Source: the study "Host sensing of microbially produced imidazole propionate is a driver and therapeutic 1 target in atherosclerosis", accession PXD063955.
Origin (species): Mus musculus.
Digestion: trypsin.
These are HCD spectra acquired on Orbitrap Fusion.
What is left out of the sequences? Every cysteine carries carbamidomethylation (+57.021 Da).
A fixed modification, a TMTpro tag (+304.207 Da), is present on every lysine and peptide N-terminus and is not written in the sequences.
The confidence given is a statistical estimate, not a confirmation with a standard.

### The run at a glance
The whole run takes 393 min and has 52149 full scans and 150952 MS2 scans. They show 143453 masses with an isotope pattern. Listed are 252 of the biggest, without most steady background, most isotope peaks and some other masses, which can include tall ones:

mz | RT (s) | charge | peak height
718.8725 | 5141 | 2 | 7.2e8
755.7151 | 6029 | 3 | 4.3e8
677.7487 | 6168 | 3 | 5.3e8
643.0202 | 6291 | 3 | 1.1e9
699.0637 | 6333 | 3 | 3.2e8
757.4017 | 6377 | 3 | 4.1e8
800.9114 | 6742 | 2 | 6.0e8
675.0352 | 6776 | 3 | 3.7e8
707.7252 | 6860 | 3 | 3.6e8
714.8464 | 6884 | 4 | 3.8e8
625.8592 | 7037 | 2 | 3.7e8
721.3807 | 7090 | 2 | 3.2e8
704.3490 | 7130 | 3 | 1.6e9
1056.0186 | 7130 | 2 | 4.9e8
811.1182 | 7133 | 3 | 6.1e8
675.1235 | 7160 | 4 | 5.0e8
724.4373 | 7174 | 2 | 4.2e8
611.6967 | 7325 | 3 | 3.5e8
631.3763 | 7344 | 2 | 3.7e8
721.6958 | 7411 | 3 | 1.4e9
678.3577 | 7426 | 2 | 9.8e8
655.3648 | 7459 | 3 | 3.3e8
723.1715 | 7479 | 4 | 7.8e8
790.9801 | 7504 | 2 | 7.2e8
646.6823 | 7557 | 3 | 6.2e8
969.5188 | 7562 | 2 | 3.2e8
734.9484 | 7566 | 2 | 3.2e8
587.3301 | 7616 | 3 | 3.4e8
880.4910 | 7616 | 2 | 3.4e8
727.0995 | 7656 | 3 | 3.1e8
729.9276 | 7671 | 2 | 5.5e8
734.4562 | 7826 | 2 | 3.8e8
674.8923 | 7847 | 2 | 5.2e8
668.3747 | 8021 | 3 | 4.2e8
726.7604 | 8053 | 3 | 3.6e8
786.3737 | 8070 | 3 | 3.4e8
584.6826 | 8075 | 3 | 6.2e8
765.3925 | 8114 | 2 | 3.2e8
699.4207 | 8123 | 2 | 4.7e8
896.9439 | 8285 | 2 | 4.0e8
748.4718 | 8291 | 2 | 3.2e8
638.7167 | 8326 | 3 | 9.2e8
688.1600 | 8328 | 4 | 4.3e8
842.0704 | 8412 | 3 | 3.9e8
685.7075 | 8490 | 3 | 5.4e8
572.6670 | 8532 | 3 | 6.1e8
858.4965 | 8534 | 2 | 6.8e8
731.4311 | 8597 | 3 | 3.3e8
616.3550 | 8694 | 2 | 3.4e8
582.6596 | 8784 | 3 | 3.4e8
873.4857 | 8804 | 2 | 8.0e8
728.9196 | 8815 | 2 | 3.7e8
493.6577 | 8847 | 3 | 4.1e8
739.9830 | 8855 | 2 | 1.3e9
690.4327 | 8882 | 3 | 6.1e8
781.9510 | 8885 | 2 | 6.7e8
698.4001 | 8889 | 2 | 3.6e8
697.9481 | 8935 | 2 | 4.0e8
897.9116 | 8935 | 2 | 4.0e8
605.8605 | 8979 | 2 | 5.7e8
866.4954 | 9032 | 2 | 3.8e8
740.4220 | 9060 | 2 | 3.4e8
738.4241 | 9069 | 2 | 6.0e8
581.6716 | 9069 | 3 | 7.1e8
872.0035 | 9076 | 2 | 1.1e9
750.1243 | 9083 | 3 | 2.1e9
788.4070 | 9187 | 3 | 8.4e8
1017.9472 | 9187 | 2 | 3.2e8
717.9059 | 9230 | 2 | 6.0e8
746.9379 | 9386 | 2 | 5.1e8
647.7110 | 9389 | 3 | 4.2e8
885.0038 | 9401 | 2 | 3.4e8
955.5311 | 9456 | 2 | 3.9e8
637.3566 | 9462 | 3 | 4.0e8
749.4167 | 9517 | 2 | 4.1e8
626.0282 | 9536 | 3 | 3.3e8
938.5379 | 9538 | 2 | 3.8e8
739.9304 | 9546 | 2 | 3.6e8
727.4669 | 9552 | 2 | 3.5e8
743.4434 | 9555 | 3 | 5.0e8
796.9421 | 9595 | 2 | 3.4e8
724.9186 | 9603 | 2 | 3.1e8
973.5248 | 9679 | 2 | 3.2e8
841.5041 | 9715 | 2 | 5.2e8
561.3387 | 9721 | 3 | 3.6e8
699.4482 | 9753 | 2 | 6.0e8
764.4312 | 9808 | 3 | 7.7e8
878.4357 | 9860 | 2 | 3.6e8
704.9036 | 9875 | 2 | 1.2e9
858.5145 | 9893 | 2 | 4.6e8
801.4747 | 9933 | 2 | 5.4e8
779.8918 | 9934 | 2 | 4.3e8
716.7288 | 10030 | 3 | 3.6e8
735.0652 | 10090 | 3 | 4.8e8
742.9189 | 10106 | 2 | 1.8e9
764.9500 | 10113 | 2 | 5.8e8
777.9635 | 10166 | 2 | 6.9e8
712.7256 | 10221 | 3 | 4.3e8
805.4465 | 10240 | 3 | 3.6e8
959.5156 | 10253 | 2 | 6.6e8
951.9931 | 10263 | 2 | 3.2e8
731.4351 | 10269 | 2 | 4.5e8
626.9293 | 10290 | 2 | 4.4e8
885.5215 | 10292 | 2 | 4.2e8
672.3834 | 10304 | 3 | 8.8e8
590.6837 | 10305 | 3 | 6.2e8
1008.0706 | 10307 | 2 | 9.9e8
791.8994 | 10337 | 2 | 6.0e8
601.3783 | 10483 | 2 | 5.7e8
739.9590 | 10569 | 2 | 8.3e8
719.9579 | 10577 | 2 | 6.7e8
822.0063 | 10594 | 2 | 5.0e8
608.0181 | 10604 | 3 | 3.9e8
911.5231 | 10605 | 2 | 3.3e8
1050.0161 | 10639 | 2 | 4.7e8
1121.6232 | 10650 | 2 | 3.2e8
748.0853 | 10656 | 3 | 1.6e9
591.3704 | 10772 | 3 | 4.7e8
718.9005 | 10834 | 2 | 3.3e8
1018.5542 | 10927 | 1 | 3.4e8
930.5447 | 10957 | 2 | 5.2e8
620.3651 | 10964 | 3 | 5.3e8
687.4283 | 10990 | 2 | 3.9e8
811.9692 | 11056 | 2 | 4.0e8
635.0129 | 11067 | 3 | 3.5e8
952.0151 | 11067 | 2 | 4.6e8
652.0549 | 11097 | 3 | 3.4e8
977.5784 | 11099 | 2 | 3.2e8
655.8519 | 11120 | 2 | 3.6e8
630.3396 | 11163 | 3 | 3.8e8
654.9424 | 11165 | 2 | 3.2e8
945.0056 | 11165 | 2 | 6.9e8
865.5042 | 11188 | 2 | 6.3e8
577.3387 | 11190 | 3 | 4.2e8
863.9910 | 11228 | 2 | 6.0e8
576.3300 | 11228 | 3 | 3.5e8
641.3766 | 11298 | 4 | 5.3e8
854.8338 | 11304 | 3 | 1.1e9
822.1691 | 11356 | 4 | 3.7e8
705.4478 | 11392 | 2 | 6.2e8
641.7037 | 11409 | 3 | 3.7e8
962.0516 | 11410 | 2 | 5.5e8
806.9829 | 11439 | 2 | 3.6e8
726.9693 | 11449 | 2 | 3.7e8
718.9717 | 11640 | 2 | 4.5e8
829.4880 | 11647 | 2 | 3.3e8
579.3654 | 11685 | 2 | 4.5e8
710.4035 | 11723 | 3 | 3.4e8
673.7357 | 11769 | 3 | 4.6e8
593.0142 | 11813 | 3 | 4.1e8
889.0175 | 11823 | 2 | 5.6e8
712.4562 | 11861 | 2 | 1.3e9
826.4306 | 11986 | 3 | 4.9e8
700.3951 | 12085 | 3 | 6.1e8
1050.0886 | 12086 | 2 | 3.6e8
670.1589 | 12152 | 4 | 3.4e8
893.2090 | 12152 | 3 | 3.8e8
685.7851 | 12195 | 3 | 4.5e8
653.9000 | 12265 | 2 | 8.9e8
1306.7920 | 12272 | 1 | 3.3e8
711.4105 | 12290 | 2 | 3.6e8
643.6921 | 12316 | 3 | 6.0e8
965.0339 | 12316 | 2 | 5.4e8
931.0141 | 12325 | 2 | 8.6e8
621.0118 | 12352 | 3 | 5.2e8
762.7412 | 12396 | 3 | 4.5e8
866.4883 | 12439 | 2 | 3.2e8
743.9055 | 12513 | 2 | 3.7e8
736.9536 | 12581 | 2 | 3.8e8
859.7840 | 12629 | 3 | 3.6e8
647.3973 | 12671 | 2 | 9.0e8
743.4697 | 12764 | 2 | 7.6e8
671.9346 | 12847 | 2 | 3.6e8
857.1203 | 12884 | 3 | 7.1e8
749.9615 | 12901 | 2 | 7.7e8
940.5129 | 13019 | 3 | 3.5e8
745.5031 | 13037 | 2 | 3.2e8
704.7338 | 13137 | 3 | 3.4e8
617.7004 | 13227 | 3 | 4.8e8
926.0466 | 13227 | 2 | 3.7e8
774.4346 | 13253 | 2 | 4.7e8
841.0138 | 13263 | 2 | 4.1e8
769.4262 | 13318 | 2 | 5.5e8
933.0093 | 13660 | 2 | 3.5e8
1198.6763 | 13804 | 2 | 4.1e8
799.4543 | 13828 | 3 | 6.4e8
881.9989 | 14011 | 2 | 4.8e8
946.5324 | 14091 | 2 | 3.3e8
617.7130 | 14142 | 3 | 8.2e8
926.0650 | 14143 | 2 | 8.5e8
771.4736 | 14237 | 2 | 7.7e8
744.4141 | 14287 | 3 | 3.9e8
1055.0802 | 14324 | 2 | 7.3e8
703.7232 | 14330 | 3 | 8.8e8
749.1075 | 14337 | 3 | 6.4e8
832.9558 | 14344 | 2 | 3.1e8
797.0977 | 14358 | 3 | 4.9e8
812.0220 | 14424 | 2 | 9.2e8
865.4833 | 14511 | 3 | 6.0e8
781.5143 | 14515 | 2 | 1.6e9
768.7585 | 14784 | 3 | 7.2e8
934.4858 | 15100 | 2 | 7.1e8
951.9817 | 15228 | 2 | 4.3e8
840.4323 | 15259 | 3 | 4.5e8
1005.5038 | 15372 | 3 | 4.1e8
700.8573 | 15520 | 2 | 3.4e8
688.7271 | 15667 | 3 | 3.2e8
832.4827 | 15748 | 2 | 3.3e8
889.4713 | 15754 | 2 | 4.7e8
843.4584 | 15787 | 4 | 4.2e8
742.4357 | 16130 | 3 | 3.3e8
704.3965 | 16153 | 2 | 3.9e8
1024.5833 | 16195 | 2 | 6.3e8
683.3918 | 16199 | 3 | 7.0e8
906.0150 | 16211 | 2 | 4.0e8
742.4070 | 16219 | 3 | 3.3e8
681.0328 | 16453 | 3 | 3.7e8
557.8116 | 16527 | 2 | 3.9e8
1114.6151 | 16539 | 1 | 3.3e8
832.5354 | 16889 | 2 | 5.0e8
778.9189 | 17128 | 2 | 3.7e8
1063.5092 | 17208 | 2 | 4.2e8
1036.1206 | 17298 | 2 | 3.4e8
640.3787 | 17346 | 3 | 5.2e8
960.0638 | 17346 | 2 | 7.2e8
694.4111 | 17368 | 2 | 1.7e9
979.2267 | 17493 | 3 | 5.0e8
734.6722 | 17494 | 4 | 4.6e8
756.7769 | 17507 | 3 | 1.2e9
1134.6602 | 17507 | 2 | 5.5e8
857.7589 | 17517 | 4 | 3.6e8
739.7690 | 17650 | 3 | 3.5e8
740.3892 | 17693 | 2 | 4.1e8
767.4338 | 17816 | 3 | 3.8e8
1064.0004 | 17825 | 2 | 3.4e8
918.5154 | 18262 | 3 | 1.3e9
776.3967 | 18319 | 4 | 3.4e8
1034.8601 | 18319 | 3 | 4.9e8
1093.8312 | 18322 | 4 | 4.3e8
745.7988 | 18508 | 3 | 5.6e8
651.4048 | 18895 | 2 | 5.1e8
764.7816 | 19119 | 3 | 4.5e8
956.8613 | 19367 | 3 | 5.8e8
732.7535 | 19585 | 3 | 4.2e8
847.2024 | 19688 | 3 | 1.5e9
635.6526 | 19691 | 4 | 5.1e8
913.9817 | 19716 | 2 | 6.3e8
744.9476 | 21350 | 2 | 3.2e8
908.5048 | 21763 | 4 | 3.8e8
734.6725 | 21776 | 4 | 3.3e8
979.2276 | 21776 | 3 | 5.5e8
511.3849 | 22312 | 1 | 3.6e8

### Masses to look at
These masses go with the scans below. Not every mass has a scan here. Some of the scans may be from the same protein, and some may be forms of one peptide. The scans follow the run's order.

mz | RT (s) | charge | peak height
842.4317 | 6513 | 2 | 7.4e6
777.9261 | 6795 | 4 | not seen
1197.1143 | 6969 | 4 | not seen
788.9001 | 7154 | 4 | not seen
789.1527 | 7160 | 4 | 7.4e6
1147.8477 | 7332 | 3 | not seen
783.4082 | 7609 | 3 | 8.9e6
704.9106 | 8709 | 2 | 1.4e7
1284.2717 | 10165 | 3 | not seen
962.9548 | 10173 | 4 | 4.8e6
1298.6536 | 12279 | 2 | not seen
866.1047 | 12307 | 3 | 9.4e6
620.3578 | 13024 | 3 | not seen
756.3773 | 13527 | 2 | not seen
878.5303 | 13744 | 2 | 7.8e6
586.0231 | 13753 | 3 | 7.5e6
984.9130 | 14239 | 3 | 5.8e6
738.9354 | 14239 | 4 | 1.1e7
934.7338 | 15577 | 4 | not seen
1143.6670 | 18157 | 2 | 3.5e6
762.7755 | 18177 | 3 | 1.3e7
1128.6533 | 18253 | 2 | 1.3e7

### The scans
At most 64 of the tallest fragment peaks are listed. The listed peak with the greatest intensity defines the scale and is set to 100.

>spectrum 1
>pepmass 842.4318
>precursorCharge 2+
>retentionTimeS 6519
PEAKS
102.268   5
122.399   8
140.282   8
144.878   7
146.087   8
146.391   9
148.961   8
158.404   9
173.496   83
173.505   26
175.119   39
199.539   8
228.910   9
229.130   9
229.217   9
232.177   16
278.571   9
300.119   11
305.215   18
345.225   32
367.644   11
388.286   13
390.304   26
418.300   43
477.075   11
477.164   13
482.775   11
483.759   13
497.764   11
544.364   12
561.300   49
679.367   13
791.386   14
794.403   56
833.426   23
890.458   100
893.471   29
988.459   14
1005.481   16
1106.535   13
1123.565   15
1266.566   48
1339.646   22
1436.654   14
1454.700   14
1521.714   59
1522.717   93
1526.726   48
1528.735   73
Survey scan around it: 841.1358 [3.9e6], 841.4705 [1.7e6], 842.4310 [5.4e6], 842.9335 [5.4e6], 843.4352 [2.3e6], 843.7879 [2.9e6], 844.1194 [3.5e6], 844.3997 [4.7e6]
Possible identities:
* LCTDVTESEVAR 99%
From: Mitochondrial-processing peptidase subunit beta (Pmpcb, Q9CXT8)
Interpreted peaks:
m/z 175.119: y1
m/z 229.130: y2-17
m/z 305.215: intact tag
m/z 345.225: y3
m/z 390.304: a1
m/z 418.300: b1
m/z 561.300: y5
m/z 791.386: y7
m/z 794.403: b4
m/z 833.426: prec-18^2
m/z 890.458: y8
m/z 893.471: b5
m/z 988.459: y9-17
m/z 1005.481: y9
m/z 1106.535: y10
m/z 1123.565: b7
m/z 1266.566: y11
m/z 1339.646: b9

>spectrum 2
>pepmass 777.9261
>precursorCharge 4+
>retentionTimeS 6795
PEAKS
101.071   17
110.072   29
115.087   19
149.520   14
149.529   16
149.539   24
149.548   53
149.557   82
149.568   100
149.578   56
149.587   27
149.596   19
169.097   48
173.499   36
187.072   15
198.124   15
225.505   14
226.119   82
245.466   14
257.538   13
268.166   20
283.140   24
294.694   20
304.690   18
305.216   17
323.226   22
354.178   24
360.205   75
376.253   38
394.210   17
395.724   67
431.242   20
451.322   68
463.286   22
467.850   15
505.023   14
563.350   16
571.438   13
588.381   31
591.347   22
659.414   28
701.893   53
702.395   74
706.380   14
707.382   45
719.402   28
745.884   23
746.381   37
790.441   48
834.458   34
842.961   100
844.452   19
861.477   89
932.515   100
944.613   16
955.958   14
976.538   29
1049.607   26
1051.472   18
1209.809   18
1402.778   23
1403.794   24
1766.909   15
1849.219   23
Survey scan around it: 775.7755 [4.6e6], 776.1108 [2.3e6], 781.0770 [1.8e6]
Possible identities:
* ASQQAAAPQPAVPGQPQQGSFVAHK 99%
From: Zinc finger CCCH domain-containing protein 18 (Zc3h18, Q0P678)
Interpreted peaks:
m/z 101.071: imm(Q)
m/z 110.072: imm(H)
m/z 268.166: internal PAV
m/z 283.140: internal PGQ
m/z 294.694: y2^2
m/z 305.216: intact tag
m/z 354.178: internal QPQ
m/z 376.253: b1
m/z 394.210: internal APQP
m/z 451.322: y1
m/z 463.286: b2
m/z 563.350: a3
m/z 588.381: y2
m/z 591.347: b3
m/z 659.414: y3
m/z 701.893: y10^2
m/z 702.395: y10^2 iso1
m/z 719.402: b4
m/z 790.441: b5
m/z 842.961: y13^2
m/z 844.452: b6-17
m/z 861.477: b6
m/z 932.515: b7
m/z 976.538: y16^2
m/z 1049.607: y7
m/z 1402.778: y10

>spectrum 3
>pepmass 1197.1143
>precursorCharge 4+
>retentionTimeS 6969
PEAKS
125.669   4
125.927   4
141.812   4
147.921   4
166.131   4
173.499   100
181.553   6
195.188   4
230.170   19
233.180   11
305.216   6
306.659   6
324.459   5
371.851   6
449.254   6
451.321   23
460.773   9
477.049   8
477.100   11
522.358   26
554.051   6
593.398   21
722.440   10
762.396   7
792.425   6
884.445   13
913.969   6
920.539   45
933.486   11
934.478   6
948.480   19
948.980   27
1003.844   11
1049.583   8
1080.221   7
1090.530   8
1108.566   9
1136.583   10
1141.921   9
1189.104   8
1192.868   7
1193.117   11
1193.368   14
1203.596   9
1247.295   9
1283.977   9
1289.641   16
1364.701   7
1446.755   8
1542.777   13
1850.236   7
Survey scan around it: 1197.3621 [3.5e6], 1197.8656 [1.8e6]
Possible identities:
* AGAEEEEEKGEGAPGEEGKPDVQSVGEQEPTEAAK 90%
From: Zinc finger CCCH domain-containing protein 18 (Zc3h18, Q0P678)
Interpreted peaks:
m/z 305.216: intact tag
m/z 451.321: y1
m/z 460.773: y6^2
m/z 522.358: y2
m/z 593.398: y3
m/z 722.440: y4
m/z 762.396: b5
m/z 884.445: b11^2
m/z 920.539: y6
m/z 948.480: b13^2
m/z 948.980: b13^2 iso1
m/z 1003.844: b21^3
m/z 1049.583: y7
m/z 1108.566: b24^3
m/z 1192.868: prec-17^4
m/z 1193.117: prec-17^4 iso1
m/z 1193.368: prec-17^4 iso2

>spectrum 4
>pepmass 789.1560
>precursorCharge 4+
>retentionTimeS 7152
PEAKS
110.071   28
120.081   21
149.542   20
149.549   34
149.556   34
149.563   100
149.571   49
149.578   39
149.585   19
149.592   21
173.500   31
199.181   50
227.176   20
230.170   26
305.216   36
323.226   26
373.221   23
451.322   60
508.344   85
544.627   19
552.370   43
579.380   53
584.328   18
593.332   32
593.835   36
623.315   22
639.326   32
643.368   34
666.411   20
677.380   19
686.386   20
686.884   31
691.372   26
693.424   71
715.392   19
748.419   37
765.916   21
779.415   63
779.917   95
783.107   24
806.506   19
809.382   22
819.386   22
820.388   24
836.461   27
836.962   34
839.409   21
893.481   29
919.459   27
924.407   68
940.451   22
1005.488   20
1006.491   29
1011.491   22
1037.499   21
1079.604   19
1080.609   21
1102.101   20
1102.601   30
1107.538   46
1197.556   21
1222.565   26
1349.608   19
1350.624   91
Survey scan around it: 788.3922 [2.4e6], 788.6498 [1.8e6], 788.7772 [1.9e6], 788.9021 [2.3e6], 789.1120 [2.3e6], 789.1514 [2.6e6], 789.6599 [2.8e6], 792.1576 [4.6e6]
Possible identities:
* GTCGEDLDTQEEEGKDDLTK as its M+1 isotope 80%
From: G patch domain-containing protein 4 (Gpatch4, Q3TFK5), if the peptide is right
Interpreted peaks:
m/z 305.216: intact tag
m/z 451.322: y1
m/z 552.370: y2
m/z 623.315: b3
m/z 809.382: b5
m/z 924.407: b6
m/z 1037.499: b7

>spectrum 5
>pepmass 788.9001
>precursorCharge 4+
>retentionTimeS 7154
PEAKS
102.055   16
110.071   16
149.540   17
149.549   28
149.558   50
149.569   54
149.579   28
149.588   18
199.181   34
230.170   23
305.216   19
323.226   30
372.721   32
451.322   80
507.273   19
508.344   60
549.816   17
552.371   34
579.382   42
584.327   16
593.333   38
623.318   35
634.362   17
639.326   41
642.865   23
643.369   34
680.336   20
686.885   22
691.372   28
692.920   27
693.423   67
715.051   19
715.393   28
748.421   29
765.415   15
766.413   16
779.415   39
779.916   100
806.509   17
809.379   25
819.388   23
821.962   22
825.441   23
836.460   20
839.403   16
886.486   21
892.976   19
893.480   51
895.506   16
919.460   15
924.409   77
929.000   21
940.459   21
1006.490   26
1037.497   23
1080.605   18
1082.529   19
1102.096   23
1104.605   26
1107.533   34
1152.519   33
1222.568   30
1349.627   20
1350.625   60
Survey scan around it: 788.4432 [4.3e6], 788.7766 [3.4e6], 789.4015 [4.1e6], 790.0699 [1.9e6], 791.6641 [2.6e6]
Possible identities:
* GTCGEDLDTQEEEGKDDLTK 99%
From: G patch domain-containing protein 4 (Gpatch4, Q3TFK5)
Interpreted peaks:
m/z 102.055: imm(E)
m/z 305.216: intact tag
m/z 451.322: y1
m/z 552.371: y2
m/z 623.318: b3
m/z 680.336: b4
m/z 692.920: y7^2
m/z 748.421: internal EEGK
m/z 809.379: b5
m/z 821.962: y9^2
m/z 886.486: y10^2
m/z 895.506: y5
m/z 924.409: b6
m/z 1037.497: b7
m/z 1152.519: b8

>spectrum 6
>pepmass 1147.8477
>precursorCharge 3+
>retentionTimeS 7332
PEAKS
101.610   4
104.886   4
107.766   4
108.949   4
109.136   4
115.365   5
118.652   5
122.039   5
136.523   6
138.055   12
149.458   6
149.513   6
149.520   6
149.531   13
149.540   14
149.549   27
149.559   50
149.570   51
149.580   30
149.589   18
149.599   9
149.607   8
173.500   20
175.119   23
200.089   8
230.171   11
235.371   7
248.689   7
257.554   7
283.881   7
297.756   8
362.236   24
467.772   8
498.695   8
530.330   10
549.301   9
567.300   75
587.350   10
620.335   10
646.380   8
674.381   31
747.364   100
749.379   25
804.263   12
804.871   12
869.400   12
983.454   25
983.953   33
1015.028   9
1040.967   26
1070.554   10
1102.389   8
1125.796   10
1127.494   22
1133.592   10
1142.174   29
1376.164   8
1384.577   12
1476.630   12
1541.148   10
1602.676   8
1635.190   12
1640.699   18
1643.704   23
Possible identities:
* GPAGSPCEEGDDVEEDGTSDLRDEASSVTR 90%
From: Zinc finger CCCH domain-containing protein 18 (Zc3h18, Q0P678)
Interpreted peaks:
m/z 175.119: y1
m/z 362.236: b1
m/z 530.330: b3
m/z 549.301: y5
m/z 567.300: y10^2
m/z 587.350: b4
m/z 620.335: y6
m/z 646.380: a5
m/z 674.381: b5
m/z 747.364: y14^2
m/z 749.379: y7
m/z 804.871: y15^2
m/z 869.400: y16^2
m/z 983.454: y18^2
m/z 983.953: y18^2 iso1
m/z 1040.967: y19^2
m/z 1133.592: y10
m/z 1142.174: prec-17^3
m/z 1384.577: y25^2
m/z 1476.630: b12

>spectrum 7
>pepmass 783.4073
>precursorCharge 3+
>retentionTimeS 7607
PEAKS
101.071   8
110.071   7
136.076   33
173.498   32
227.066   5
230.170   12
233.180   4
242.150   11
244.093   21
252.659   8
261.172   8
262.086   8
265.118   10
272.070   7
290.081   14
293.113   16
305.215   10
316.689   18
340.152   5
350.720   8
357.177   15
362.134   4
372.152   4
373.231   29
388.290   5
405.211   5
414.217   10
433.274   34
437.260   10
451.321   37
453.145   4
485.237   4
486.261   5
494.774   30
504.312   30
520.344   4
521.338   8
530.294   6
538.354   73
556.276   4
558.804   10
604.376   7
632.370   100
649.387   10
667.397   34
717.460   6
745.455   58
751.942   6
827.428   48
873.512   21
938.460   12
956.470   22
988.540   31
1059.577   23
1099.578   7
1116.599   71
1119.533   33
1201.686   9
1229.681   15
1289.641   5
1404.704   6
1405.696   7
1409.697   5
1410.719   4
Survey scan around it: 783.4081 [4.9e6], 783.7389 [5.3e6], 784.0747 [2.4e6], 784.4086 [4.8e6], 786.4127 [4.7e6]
Possible identities:
* QAQLQDAGIYECESK 99%
From: Vascular cell adhesion protein 1 (Vcam1, P29533)
Interpreted peaks:
m/z 101.071: imm(Q)
m/z 136.076: imm(Y)
m/z 242.150: internal QL
m/z 244.093: internal QD
m/z 262.086: internal EC-28
m/z 265.118: internal YE-28
m/z 272.070: internal EC-18
m/z 290.081: internal EC
m/z 293.113: internal YE
m/z 305.215: intact tag
m/z 357.177: internal LQD
m/z 372.152: internal QDAG
m/z 405.211: y4-18^2
m/z 414.217: y4^2
m/z 433.274: b1
m/z 451.321: y1
m/z 453.145: internal YEC
m/z 485.237: internal QLQD
m/z 504.312: b2
m/z 520.344: y2-18
m/z 538.354: y2
m/z 604.376: a3
m/z 632.370: b3
m/z 649.387: y3-18
m/z 667.397: y3
m/z 717.460: a4
m/z 745.455: b4
m/z 827.428: y4
m/z 873.512: b5
m/z 938.460: y5-18
m/z 956.470: y5
m/z 988.540: b6
m/z 1059.577: b7
m/z 1099.578: b8-17
m/z 1116.599: b8
m/z 1119.533: y6
m/z 1201.686: a9
m/z 1229.681: b9
m/z 1289.641: y8

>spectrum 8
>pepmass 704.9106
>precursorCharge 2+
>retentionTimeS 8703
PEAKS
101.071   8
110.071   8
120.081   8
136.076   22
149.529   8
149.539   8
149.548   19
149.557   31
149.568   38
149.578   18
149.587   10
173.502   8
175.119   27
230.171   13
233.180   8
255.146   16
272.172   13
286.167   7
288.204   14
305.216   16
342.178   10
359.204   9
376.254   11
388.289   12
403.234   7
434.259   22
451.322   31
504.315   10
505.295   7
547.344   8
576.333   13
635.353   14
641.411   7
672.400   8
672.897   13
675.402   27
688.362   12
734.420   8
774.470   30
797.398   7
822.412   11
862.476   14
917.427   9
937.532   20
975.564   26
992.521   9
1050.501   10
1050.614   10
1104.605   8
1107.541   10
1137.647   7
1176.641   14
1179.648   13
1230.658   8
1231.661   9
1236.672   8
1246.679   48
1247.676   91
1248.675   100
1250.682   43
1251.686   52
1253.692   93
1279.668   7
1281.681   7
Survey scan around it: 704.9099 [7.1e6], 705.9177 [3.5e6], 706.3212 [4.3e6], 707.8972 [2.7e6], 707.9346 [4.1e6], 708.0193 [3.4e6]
Possible identities:
* ELQVYISPR 99%
From: Vascular cell adhesion protein 1 (Vcam1, P29533)
Interpreted peaks:
m/z 101.071: imm(Q)
m/z 136.076: imm(Y)
m/z 175.119: y1
m/z 255.146: y2-17
m/z 272.172: y2
m/z 305.216: intact tag
m/z 342.178: y3-17
m/z 359.204: y3
m/z 434.259: b1
m/z 547.344: b2
m/z 635.353: y5
m/z 675.402: b3
m/z 734.420: y6
m/z 774.470: b4
m/z 862.476: y7
m/z 937.532: b5
m/z 975.564: y8
m/z 1050.614: b6
m/z 1137.647: b7

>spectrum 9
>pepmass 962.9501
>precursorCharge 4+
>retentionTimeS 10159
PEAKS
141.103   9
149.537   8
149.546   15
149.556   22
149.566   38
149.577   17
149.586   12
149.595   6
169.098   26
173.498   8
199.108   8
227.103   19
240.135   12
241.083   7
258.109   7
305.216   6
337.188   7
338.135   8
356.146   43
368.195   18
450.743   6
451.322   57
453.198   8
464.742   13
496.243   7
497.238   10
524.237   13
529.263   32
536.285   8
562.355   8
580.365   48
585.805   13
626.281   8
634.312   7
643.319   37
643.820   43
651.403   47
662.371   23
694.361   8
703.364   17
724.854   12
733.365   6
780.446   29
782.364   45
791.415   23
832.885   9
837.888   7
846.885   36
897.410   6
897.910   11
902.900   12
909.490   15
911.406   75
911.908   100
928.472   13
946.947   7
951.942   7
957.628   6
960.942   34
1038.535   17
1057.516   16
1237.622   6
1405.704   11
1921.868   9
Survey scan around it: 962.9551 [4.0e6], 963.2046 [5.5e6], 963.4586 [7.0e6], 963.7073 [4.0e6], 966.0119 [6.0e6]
Possible identities:
* ELDEHELDYDEEVPEEPAPAAQEEEAEK 90%
From: Zinc finger CCCH domain-containing protein 18 (Zc3h18, Q0P678)
Interpreted peaks:
m/z 141.103: internal PA-28
m/z 169.098: internal PA
m/z 199.108: internal PE-28
m/z 227.103: internal PE
m/z 240.135: internal APA
m/z 258.109: internal QE
m/z 305.216: intact tag
m/z 337.188: internal PAPA
m/z 338.135: internal PEE-18
m/z 356.146: internal PEE
m/z 368.195: internal PAAQ
m/z 451.322: y1
m/z 453.198: internal PEEP
m/z 464.742: b5^2
m/z 497.238: internal PAAQE
m/z 524.237: internal PEEPA
m/z 529.263: b6^2
m/z 536.285: internal PAPAAQ
m/z 562.355: y2-18
m/z 580.365: y2
m/z 585.805: b7^2
m/z 626.281: internal PAAQEE
m/z 634.312: b8-18^2
m/z 643.319: b8^2
m/z 643.820: b8^2 iso1
m/z 651.403: y3
m/z 662.371: b3
m/z 694.361: y10-18^2
m/z 703.364: y10^2
m/z 724.854: b9^2
m/z 780.446: y4
m/z 782.364: b10^2
m/z 791.415: b4
m/z 837.888: b11-18^2
m/z 846.885: b11^2
m/z 909.490: y5
m/z 911.406: b12^2
m/z 911.908: b12^2 iso1
m/z 928.472: b5
m/z 951.942: b13-18^2
m/z 960.942: b13^2
m/z 1038.535: y6
m/z 1057.516: b6
m/z 1237.622: y8

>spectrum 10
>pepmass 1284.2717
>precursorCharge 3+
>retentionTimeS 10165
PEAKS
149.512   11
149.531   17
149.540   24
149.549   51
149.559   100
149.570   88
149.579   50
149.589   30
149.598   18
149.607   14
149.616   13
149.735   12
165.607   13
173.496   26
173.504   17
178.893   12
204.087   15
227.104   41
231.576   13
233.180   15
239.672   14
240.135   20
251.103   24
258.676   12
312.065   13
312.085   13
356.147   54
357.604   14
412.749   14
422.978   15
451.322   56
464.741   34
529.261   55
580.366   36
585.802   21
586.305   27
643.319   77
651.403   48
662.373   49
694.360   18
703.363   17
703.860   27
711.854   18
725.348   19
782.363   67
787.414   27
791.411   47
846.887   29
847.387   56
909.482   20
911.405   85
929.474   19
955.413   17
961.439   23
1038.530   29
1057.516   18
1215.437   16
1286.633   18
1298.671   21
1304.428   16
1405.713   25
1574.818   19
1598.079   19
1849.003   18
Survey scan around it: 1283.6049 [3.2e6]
Possible identities:
* ELDEHELDYDEEVPEEPAPAAQEEEAEK as its M+2 isotope 99%
From: Zinc finger CCCH domain-containing protein 18 (Zc3h18, Q0P678)
Interpreted peaks:
m/z 227.104: internal PE
m/z 240.135: internal APA
m/z 356.147: internal PEE
m/z 451.322: y1
m/z 464.741: b5^2
m/z 529.261: b6^2
m/z 580.366: y2
m/z 585.802: b7^2
m/z 586.305: b7^2 iso1
m/z 643.319: b8^2
m/z 651.403: y3
m/z 662.373: b3
m/z 694.360: y10-18^2
m/z 703.363: y10^2
m/z 703.860: y10^2 iso1
m/z 782.363: b10^2
m/z 787.414: y12^2
m/z 791.411: b4
m/z 846.887: b11^2
m/z 847.387: b11^2 iso1
m/z 909.482: y5
m/z 911.405: b12^2
m/z 1038.530: y6
m/z 1057.516: b6
m/z 1405.713: y10

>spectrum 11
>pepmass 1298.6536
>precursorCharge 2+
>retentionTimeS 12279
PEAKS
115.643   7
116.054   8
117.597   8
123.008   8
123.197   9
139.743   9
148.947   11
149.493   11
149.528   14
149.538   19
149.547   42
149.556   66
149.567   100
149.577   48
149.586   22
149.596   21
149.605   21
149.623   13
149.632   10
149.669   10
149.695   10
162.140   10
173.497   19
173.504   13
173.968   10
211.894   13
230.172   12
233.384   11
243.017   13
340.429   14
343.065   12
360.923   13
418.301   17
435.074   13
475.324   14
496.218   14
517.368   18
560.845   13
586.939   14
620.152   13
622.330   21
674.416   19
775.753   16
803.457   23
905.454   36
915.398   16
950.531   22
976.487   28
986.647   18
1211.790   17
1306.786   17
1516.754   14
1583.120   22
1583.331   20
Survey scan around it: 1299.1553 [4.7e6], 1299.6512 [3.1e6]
Possible identities:
* GLGAAEFGGAAGEVEAPGETFAQR 90%
From: Polymerase (RNA) II (DNA directed) polypeptide M (Polr2m, A0A3B2WBC6)
Interpreted peaks:
m/z 475.324: b2
m/z 622.330: y5
m/z 674.416: b5
m/z 803.457: b6
m/z 905.454: y8
m/z 950.531: b7
m/z 976.487: y9

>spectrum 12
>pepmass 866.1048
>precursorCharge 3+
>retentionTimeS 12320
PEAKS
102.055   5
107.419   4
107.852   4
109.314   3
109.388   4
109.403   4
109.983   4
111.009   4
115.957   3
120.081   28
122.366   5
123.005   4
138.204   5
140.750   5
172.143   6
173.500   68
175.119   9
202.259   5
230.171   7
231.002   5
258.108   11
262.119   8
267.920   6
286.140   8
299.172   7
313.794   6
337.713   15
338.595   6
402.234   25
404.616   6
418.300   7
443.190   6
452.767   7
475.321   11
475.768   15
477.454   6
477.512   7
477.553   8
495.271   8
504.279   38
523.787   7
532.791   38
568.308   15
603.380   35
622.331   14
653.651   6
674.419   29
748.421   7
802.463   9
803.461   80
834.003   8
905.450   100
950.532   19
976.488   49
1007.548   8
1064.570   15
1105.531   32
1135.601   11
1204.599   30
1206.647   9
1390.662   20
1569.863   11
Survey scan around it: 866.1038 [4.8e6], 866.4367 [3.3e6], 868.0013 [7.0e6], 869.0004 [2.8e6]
The same neutral mass as scan 11, at another charge. The peaks in common include scan 11's b2, b5, b6, b7, y5, y8 and y9.
Possible identities:
* GLGAAEFGGAAGEVEAPGETFAQR 98%
From: Polymerase (RNA) II (DNA directed) polypeptide M (Polr2m, A0A3B2WBC6)
Interpreted peaks:
m/z 102.055: imm(E)
m/z 120.081: imm(F)
m/z 175.119: y1
m/z 258.108: internal AGE
m/z 262.119: internal FGG
m/z 286.140: internal GEV
m/z 475.321: b2
m/z 603.380: b4
m/z 622.331: y5
m/z 674.419: b5
m/z 803.461: b6
m/z 905.450: y8
m/z 950.532: b7
m/z 976.488: y9
m/z 1007.548: b8
m/z 1064.570: b9
m/z 1105.531: y10
m/z 1135.601: b10
m/z 1204.599: y11
m/z 1206.647: b11
m/z 1390.662: y13

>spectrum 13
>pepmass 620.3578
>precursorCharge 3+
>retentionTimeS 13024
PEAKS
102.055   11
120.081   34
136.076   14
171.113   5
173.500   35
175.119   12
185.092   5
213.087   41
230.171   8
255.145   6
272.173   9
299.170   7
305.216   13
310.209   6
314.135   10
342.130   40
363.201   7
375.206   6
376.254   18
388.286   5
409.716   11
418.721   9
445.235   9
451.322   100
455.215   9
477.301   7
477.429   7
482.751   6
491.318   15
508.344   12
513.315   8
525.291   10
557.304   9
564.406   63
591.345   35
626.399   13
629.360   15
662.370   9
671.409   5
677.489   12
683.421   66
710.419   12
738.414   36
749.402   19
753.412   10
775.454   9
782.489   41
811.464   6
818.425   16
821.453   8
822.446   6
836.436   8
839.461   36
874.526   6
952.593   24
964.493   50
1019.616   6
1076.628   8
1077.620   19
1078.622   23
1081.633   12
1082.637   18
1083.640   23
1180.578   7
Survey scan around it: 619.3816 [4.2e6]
Possible identities:
* SVEESAGLVGLQLPR 99%
From: Protein FMC1 homolog (Fmc1, Q9CR13)
Interpreted peaks:
m/z 102.055: imm(E)
m/z 175.119: y1
m/z 255.145: y2-17
m/z 272.173: y2
m/z 299.170: internal GLQ
m/z 305.216: intact tag
m/z 491.318: b2
m/z 513.315: y4
m/z 626.399: y5
m/z 683.421: y6
m/z 749.402: b4
m/z 782.489: y7
m/z 818.425: b5-18
m/z 836.436: b5
m/z 952.593: y9
m/z 964.493: b7
Probably co-isolated: ATGGFTPDELLK (3+), giving y1 451.322, b2 477.301, y2 564.406, b4 591.345, y3 677.489, b5 738.414, b6 839.461, b9 1180.578

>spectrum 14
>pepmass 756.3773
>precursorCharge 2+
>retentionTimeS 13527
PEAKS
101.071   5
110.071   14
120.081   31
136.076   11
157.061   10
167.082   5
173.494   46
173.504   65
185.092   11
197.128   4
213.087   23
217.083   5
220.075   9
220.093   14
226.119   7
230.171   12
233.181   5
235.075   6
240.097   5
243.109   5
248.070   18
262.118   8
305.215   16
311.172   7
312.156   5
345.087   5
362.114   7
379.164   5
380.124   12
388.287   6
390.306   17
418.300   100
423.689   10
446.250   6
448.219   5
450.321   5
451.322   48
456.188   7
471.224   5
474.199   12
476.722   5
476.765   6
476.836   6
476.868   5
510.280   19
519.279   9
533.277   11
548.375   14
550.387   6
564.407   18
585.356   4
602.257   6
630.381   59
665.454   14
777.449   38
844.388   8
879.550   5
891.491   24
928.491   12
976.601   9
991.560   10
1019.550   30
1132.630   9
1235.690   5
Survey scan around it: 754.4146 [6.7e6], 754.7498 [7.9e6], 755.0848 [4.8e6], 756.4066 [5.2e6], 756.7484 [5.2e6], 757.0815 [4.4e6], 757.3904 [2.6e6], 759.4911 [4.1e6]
Possible identities:
* LPDFNQICSN 99%
From: Mitochondrial-processing peptidase subunit beta (Pmpcb, Q9CXT8)
Interpreted peaks:
m/z 101.071: imm(Q)
m/z 120.081: imm(F)
m/z 220.093: y2
m/z 305.215: intact tag
m/z 362.114: y3-18
m/z 380.124: y3
m/z 390.306: a1
m/z 418.300: b1
m/z 474.199: internal PDFN
m/z 602.257: internal PDFNQ
m/z 630.381: b3
m/z 777.449: b4
m/z 891.491: b5
m/z 991.560: a6
m/z 1019.550: b6
m/z 1132.630: b7

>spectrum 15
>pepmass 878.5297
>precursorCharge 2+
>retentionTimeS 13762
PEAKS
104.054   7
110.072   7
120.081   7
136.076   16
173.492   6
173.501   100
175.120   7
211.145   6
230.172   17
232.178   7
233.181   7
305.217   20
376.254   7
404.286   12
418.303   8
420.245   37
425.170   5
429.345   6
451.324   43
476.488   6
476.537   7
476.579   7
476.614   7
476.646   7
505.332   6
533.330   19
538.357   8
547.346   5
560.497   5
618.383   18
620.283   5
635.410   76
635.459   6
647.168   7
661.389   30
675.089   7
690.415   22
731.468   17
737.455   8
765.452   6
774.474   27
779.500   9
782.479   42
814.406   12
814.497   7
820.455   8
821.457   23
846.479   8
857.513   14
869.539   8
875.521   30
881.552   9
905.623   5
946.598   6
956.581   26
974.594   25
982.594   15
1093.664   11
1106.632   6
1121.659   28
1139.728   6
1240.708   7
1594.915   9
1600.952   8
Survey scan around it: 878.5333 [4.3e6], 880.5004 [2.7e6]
Possible identities:
* DIQLTVFPSK 99%
From: Vascular cell adhesion protein 1 (Vcam1, P29533)
Interpreted peaks:
m/z 120.081: imm(F)
m/z 305.217: intact tag
m/z 420.245: b1
m/z 451.324: y1
m/z 505.332: a2
m/z 533.330: b2
m/z 538.357: y2
m/z 618.383: y3-17
m/z 635.410: y3
m/z 661.389: b3
m/z 765.452: y4-17
m/z 774.474: b4
m/z 782.479: y4
m/z 857.513: b5-18
m/z 875.521: b5
m/z 881.552: y5
m/z 946.598: a6
m/z 956.581: b6-18
m/z 974.594: b6
m/z 982.594: y6
m/z 1093.664: a7
m/z 1121.659: b7

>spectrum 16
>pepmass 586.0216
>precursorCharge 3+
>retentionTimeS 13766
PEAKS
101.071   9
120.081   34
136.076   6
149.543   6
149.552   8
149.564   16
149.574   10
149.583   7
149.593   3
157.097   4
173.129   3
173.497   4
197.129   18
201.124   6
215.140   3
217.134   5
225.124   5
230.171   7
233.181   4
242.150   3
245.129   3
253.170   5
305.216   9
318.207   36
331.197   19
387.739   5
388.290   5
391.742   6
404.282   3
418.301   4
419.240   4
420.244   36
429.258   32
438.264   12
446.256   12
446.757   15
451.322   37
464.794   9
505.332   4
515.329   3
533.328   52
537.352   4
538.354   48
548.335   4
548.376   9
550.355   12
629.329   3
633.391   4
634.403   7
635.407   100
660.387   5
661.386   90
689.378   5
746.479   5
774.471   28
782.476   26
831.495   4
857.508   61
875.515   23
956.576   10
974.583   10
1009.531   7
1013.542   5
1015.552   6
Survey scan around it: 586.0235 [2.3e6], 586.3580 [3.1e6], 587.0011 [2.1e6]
The same neutral mass as scan 15, in a different charge state and at about the same time. Shared peaks include that scan's b3, b4, b5, b6, y1, y2, y3 and y4.
Possible identities:
* DIQLTVFPSK 99%
From: Vascular cell adhesion protein 1 (Vcam1, P29533)
Interpreted peaks:
m/z 101.071: imm(Q)
m/z 120.081: imm(F)
m/z 173.129: internal TV-28
m/z 197.129: internal LT-18
m/z 201.124: internal TV
m/z 215.140: internal LT
m/z 217.134: internal FP-28
m/z 242.150: internal IQ
m/z 245.129: internal FP
m/z 305.216: intact tag
m/z 318.207: y3^2
m/z 391.742: y4^2
m/z 420.244: b1
m/z 451.322: y1
m/z 505.332: a2
m/z 533.328: b2
m/z 538.354: y2
m/z 633.391: a3
m/z 635.407: y3
m/z 661.386: b3
m/z 746.479: a4
m/z 774.471: b4
m/z 782.476: y4
m/z 857.508: b5-18
m/z 875.515: b5
m/z 956.576: b6-18
m/z 974.583: b6

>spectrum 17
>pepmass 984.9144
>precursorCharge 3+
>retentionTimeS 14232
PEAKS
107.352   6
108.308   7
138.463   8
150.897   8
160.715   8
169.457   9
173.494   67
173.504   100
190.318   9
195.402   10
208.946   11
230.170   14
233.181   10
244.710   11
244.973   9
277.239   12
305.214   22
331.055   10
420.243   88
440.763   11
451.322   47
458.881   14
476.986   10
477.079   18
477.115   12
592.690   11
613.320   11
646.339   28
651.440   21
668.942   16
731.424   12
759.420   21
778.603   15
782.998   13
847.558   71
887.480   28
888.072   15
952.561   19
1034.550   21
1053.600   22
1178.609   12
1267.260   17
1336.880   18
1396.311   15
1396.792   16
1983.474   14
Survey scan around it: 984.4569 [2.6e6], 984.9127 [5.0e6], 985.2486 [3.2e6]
Possible identities:
* DPEIQFSGPLEVGKPVTVK 99%
From: Vascular cell adhesion protein 1 (Vcam1, P29533)
Interpreted peaks:
m/z 305.214: intact tag
m/z 420.243: b1
m/z 451.322: y1
m/z 646.339: b3
m/z 651.440: y3
m/z 668.942: y7^2
m/z 731.424: a4
m/z 759.420: b4
m/z 782.998: y9^2
m/z 847.558: y5
m/z 887.480: b5
m/z 888.072: y11^2
m/z 1034.550: b6
m/z 1053.600: b14^2
m/z 1178.609: b8
m/z 1267.260: y18^2
m/z 1336.880: y7

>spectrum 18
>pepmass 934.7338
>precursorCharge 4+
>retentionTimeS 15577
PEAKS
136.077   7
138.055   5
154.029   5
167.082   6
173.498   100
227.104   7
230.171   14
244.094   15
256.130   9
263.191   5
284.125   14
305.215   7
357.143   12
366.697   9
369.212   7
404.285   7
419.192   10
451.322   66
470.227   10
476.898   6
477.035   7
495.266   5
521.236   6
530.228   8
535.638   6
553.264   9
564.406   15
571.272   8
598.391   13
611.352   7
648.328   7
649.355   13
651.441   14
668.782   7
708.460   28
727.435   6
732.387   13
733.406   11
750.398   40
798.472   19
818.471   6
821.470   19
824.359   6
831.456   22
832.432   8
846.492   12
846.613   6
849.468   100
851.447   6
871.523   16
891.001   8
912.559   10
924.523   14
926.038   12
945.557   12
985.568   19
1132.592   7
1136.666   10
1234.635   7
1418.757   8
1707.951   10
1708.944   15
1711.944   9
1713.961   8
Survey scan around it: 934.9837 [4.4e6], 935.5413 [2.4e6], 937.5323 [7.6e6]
Possible identities:
* SAGETVPEGYTCVEATPSALQANLNYGSLK 90%
From: DENN domain-containing protein 4C (Dennd4c, A6H8H2)
Interpreted peaks:
m/z 136.077: imm(Y)
m/z 227.104: internal PE
m/z 256.130: internal PSA
m/z 284.125: internal PEG
m/z 305.215: intact tag
m/z 369.212: internal PSAL
m/z 451.322: y1
m/z 564.406: y2
m/z 649.355: b4
m/z 651.441: y3
m/z 708.460: y4
m/z 732.387: b5-18
m/z 750.398: b5
m/z 821.470: a6
m/z 831.456: b6-18
m/z 849.468: b6
m/z 871.523: y5
m/z 985.568: y6
m/z 1132.592: b9

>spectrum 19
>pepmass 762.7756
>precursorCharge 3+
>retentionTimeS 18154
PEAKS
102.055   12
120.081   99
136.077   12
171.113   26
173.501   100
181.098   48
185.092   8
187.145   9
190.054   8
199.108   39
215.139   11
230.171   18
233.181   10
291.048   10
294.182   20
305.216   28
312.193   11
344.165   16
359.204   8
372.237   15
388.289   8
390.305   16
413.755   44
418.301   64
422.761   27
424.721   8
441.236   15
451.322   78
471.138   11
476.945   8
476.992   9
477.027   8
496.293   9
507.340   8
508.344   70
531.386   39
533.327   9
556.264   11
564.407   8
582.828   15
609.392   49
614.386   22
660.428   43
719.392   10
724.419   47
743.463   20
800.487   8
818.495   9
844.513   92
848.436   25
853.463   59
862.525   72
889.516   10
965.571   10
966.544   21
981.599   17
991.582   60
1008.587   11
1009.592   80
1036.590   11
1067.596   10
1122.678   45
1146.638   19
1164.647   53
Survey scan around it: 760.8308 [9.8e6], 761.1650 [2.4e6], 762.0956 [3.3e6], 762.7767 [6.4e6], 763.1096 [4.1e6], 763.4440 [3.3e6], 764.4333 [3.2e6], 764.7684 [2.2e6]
Possible identities:
* ILETTFIPTIEDTGK 99%
From: Vascular cell adhesion protein 1 (Vcam1, P29533)
Interpreted peaks:
m/z 102.055: imm(E)
m/z 120.081: imm(F)
m/z 171.113: internal PT-28
m/z 181.098: internal PT-18
m/z 187.145: internal TI-28
m/z 199.108: internal PT
m/z 215.139: internal TI
m/z 294.182: internal IPT-18
m/z 305.216: intact tag
m/z 312.193: internal IPT
m/z 390.305: a1
m/z 418.301: b1
m/z 441.236: internal PTIE
m/z 451.322: y1
m/z 508.344: y2
m/z 531.386: b2
m/z 556.264: internal PTIED
m/z 582.828: y8^2
m/z 609.392: y3
m/z 660.428: b3
m/z 724.419: y4
m/z 743.463: b4-18
m/z 844.513: b5-18
m/z 853.463: y5
m/z 862.525: b5
m/z 966.544: y6
m/z 981.599: a6
m/z 991.582: b6-18
m/z 1009.592: b6
m/z 1067.596: y7
m/z 1122.678: b7
m/z 1146.638: y8-18
m/z 1164.647: y8

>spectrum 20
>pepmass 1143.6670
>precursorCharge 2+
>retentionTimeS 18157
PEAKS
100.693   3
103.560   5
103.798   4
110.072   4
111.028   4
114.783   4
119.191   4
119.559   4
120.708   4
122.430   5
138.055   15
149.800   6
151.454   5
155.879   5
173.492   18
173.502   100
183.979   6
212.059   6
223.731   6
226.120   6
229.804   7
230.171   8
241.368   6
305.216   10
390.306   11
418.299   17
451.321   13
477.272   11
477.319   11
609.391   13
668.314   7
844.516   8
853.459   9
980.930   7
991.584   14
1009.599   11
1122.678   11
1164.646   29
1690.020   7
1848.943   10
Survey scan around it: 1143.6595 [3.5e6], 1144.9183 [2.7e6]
Same neutral mass as scan 19, in a different charge state and at about the same time. Recurring here: that scan's b1, b6, b7, y1, y3, y5 and y8.
Possible identities:
* ILETTFIPTIEDTGK 90%
From: Vascular cell adhesion protein 1 (Vcam1, P29533)
Interpreted peaks:
m/z 305.216: intact tag
m/z 390.306: a1
m/z 418.299: b1
m/z 451.321: y1
m/z 609.391: y3
m/z 844.516: b5-18
m/z 853.459: y5
m/z 991.584: b6-18
m/z 1009.599: b6
m/z 1122.678: b7
m/z 1164.646: y8

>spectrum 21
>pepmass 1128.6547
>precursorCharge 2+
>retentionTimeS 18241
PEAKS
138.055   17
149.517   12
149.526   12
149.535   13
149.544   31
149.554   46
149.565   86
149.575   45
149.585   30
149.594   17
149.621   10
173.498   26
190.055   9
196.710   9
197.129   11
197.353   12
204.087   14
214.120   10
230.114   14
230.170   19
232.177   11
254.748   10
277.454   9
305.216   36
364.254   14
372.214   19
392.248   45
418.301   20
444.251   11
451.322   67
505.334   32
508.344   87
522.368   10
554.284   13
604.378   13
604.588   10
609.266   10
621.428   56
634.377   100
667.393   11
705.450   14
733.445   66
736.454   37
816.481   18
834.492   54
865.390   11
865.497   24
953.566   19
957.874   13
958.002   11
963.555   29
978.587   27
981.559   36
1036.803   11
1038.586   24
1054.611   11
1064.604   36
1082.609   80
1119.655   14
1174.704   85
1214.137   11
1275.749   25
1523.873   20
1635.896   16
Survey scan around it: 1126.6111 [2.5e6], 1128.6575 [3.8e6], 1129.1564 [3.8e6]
Possible identities:
* SLEVTFTPVIEDIGK 99%
From: Vascular cell adhesion protein 1 (Vcam1, P29533)
Interpreted peaks:
m/z 197.129: internal PV
m/z 305.216: intact tag
m/z 364.254: a1
m/z 392.248: b1
m/z 451.322: y1
m/z 505.334: b2
m/z 508.344: y2
m/z 554.284: internal PVIED
m/z 621.428: y3
m/z 634.377: b3
m/z 705.450: a4
m/z 733.445: b4
m/z 736.454: y4
m/z 816.481: b5-18
m/z 834.492: b5
m/z 865.497: y5
m/z 953.566: a6
m/z 963.555: b6-18
m/z 978.587: y6
m/z 981.559: b6
m/z 1054.611: a7
m/z 1064.604: b7-18
m/z 1082.609: b7
m/z 1119.655: prec-18^2
m/z 1174.704: y8
m/z 1275.749: y9
m/z 1523.873: y11
m/z 1635.896: b12

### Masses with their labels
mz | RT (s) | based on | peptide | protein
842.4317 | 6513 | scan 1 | LCTDVTESEVAR | Pmpcb
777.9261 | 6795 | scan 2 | ASQQAAAPQPAVPGQPQQGSFVAHK | Zc3h18
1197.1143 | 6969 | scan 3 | AGAEEEEEKGEGAPGEEGKPDVQSVGEQEPTEAAK | Zc3h18
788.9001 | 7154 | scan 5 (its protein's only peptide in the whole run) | GTCGEDLDTQEEEGKDDLTK | Gpatch4 (rests on one peptide)
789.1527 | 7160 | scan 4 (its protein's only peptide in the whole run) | GTCGEDLDTQEEEGKDDLTK as its M+1 isotope (uncertain) | Gpatch4, if the peptide is right (rests on one peptide)
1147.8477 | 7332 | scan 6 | GPAGSPCEEGDDVEEDGTSDLRDEASSVTR | Zc3h18
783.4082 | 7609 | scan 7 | QAQLQDAGIYECESK | Vcam1
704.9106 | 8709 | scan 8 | ELQVYISPR | Vcam1
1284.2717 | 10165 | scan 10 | ELDEHELDYDEEVPEEPAPAAQEEEAEK as its M+2 isotope | Zc3h18
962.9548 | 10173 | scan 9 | ELDEHELDYDEEVPEEPAPAAQEEEAEK | Zc3h18
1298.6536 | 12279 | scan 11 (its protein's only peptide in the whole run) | GLGAAEFGGAAGEVEAPGETFAQR | Polr2m (rests on one peptide)
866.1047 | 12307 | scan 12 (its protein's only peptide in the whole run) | GLGAAEFGGAAGEVEAPGETFAQR | Polr2m (rests on one peptide)
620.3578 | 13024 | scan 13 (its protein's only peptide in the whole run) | SVEESAGLVGLQLPR | Fmc1 (rests on one peptide)
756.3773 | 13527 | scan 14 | LPDFNQICSN | Pmpcb
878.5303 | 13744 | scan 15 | DIQLTVFPSK | Vcam1
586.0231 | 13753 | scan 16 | DIQLTVFPSK | Vcam1
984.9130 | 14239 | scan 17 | DPEIQFSGPLEVGKPVTVK | Vcam1
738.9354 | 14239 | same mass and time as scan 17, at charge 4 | DPEIQFSGPLEVGKPVTVK | Vcam1
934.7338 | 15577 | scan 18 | SAGETVPEGYTCVEATPSALQANLNYGSLK | Dennd4c
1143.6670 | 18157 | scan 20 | ILETTFIPTIEDTGK | Vcam1
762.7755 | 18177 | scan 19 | ILETTFIPTIEDTGK | Vcam1
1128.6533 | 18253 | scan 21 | SLEVTFTPVIEDIGK | Vcam1

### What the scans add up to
- Scans 1 and 14: 2 peptides of Mitochondrial-processing peptidase subunit beta (Pmpcb, Q9CXT8). These scans cover residues 388-399 and 474-483 of its 489 residues.
- Scans 2, 3, 6, 9 and 10: 4 peptides of Zinc finger CCCH domain-containing protein 18 (Zc3h18, Q0P678). These scans cover residues 88-180 and 786-810 of its 948 residues.
- Scans 7, 8, 15, 16, 17, 19, 20 and 21: 6 peptides of Vascular cell adhesion protein 1 (Vcam1, P29533). These scans cover residues 118-136, 177-191, 216-224, 465-479, 602-611 and 657-671 of its 739 residues.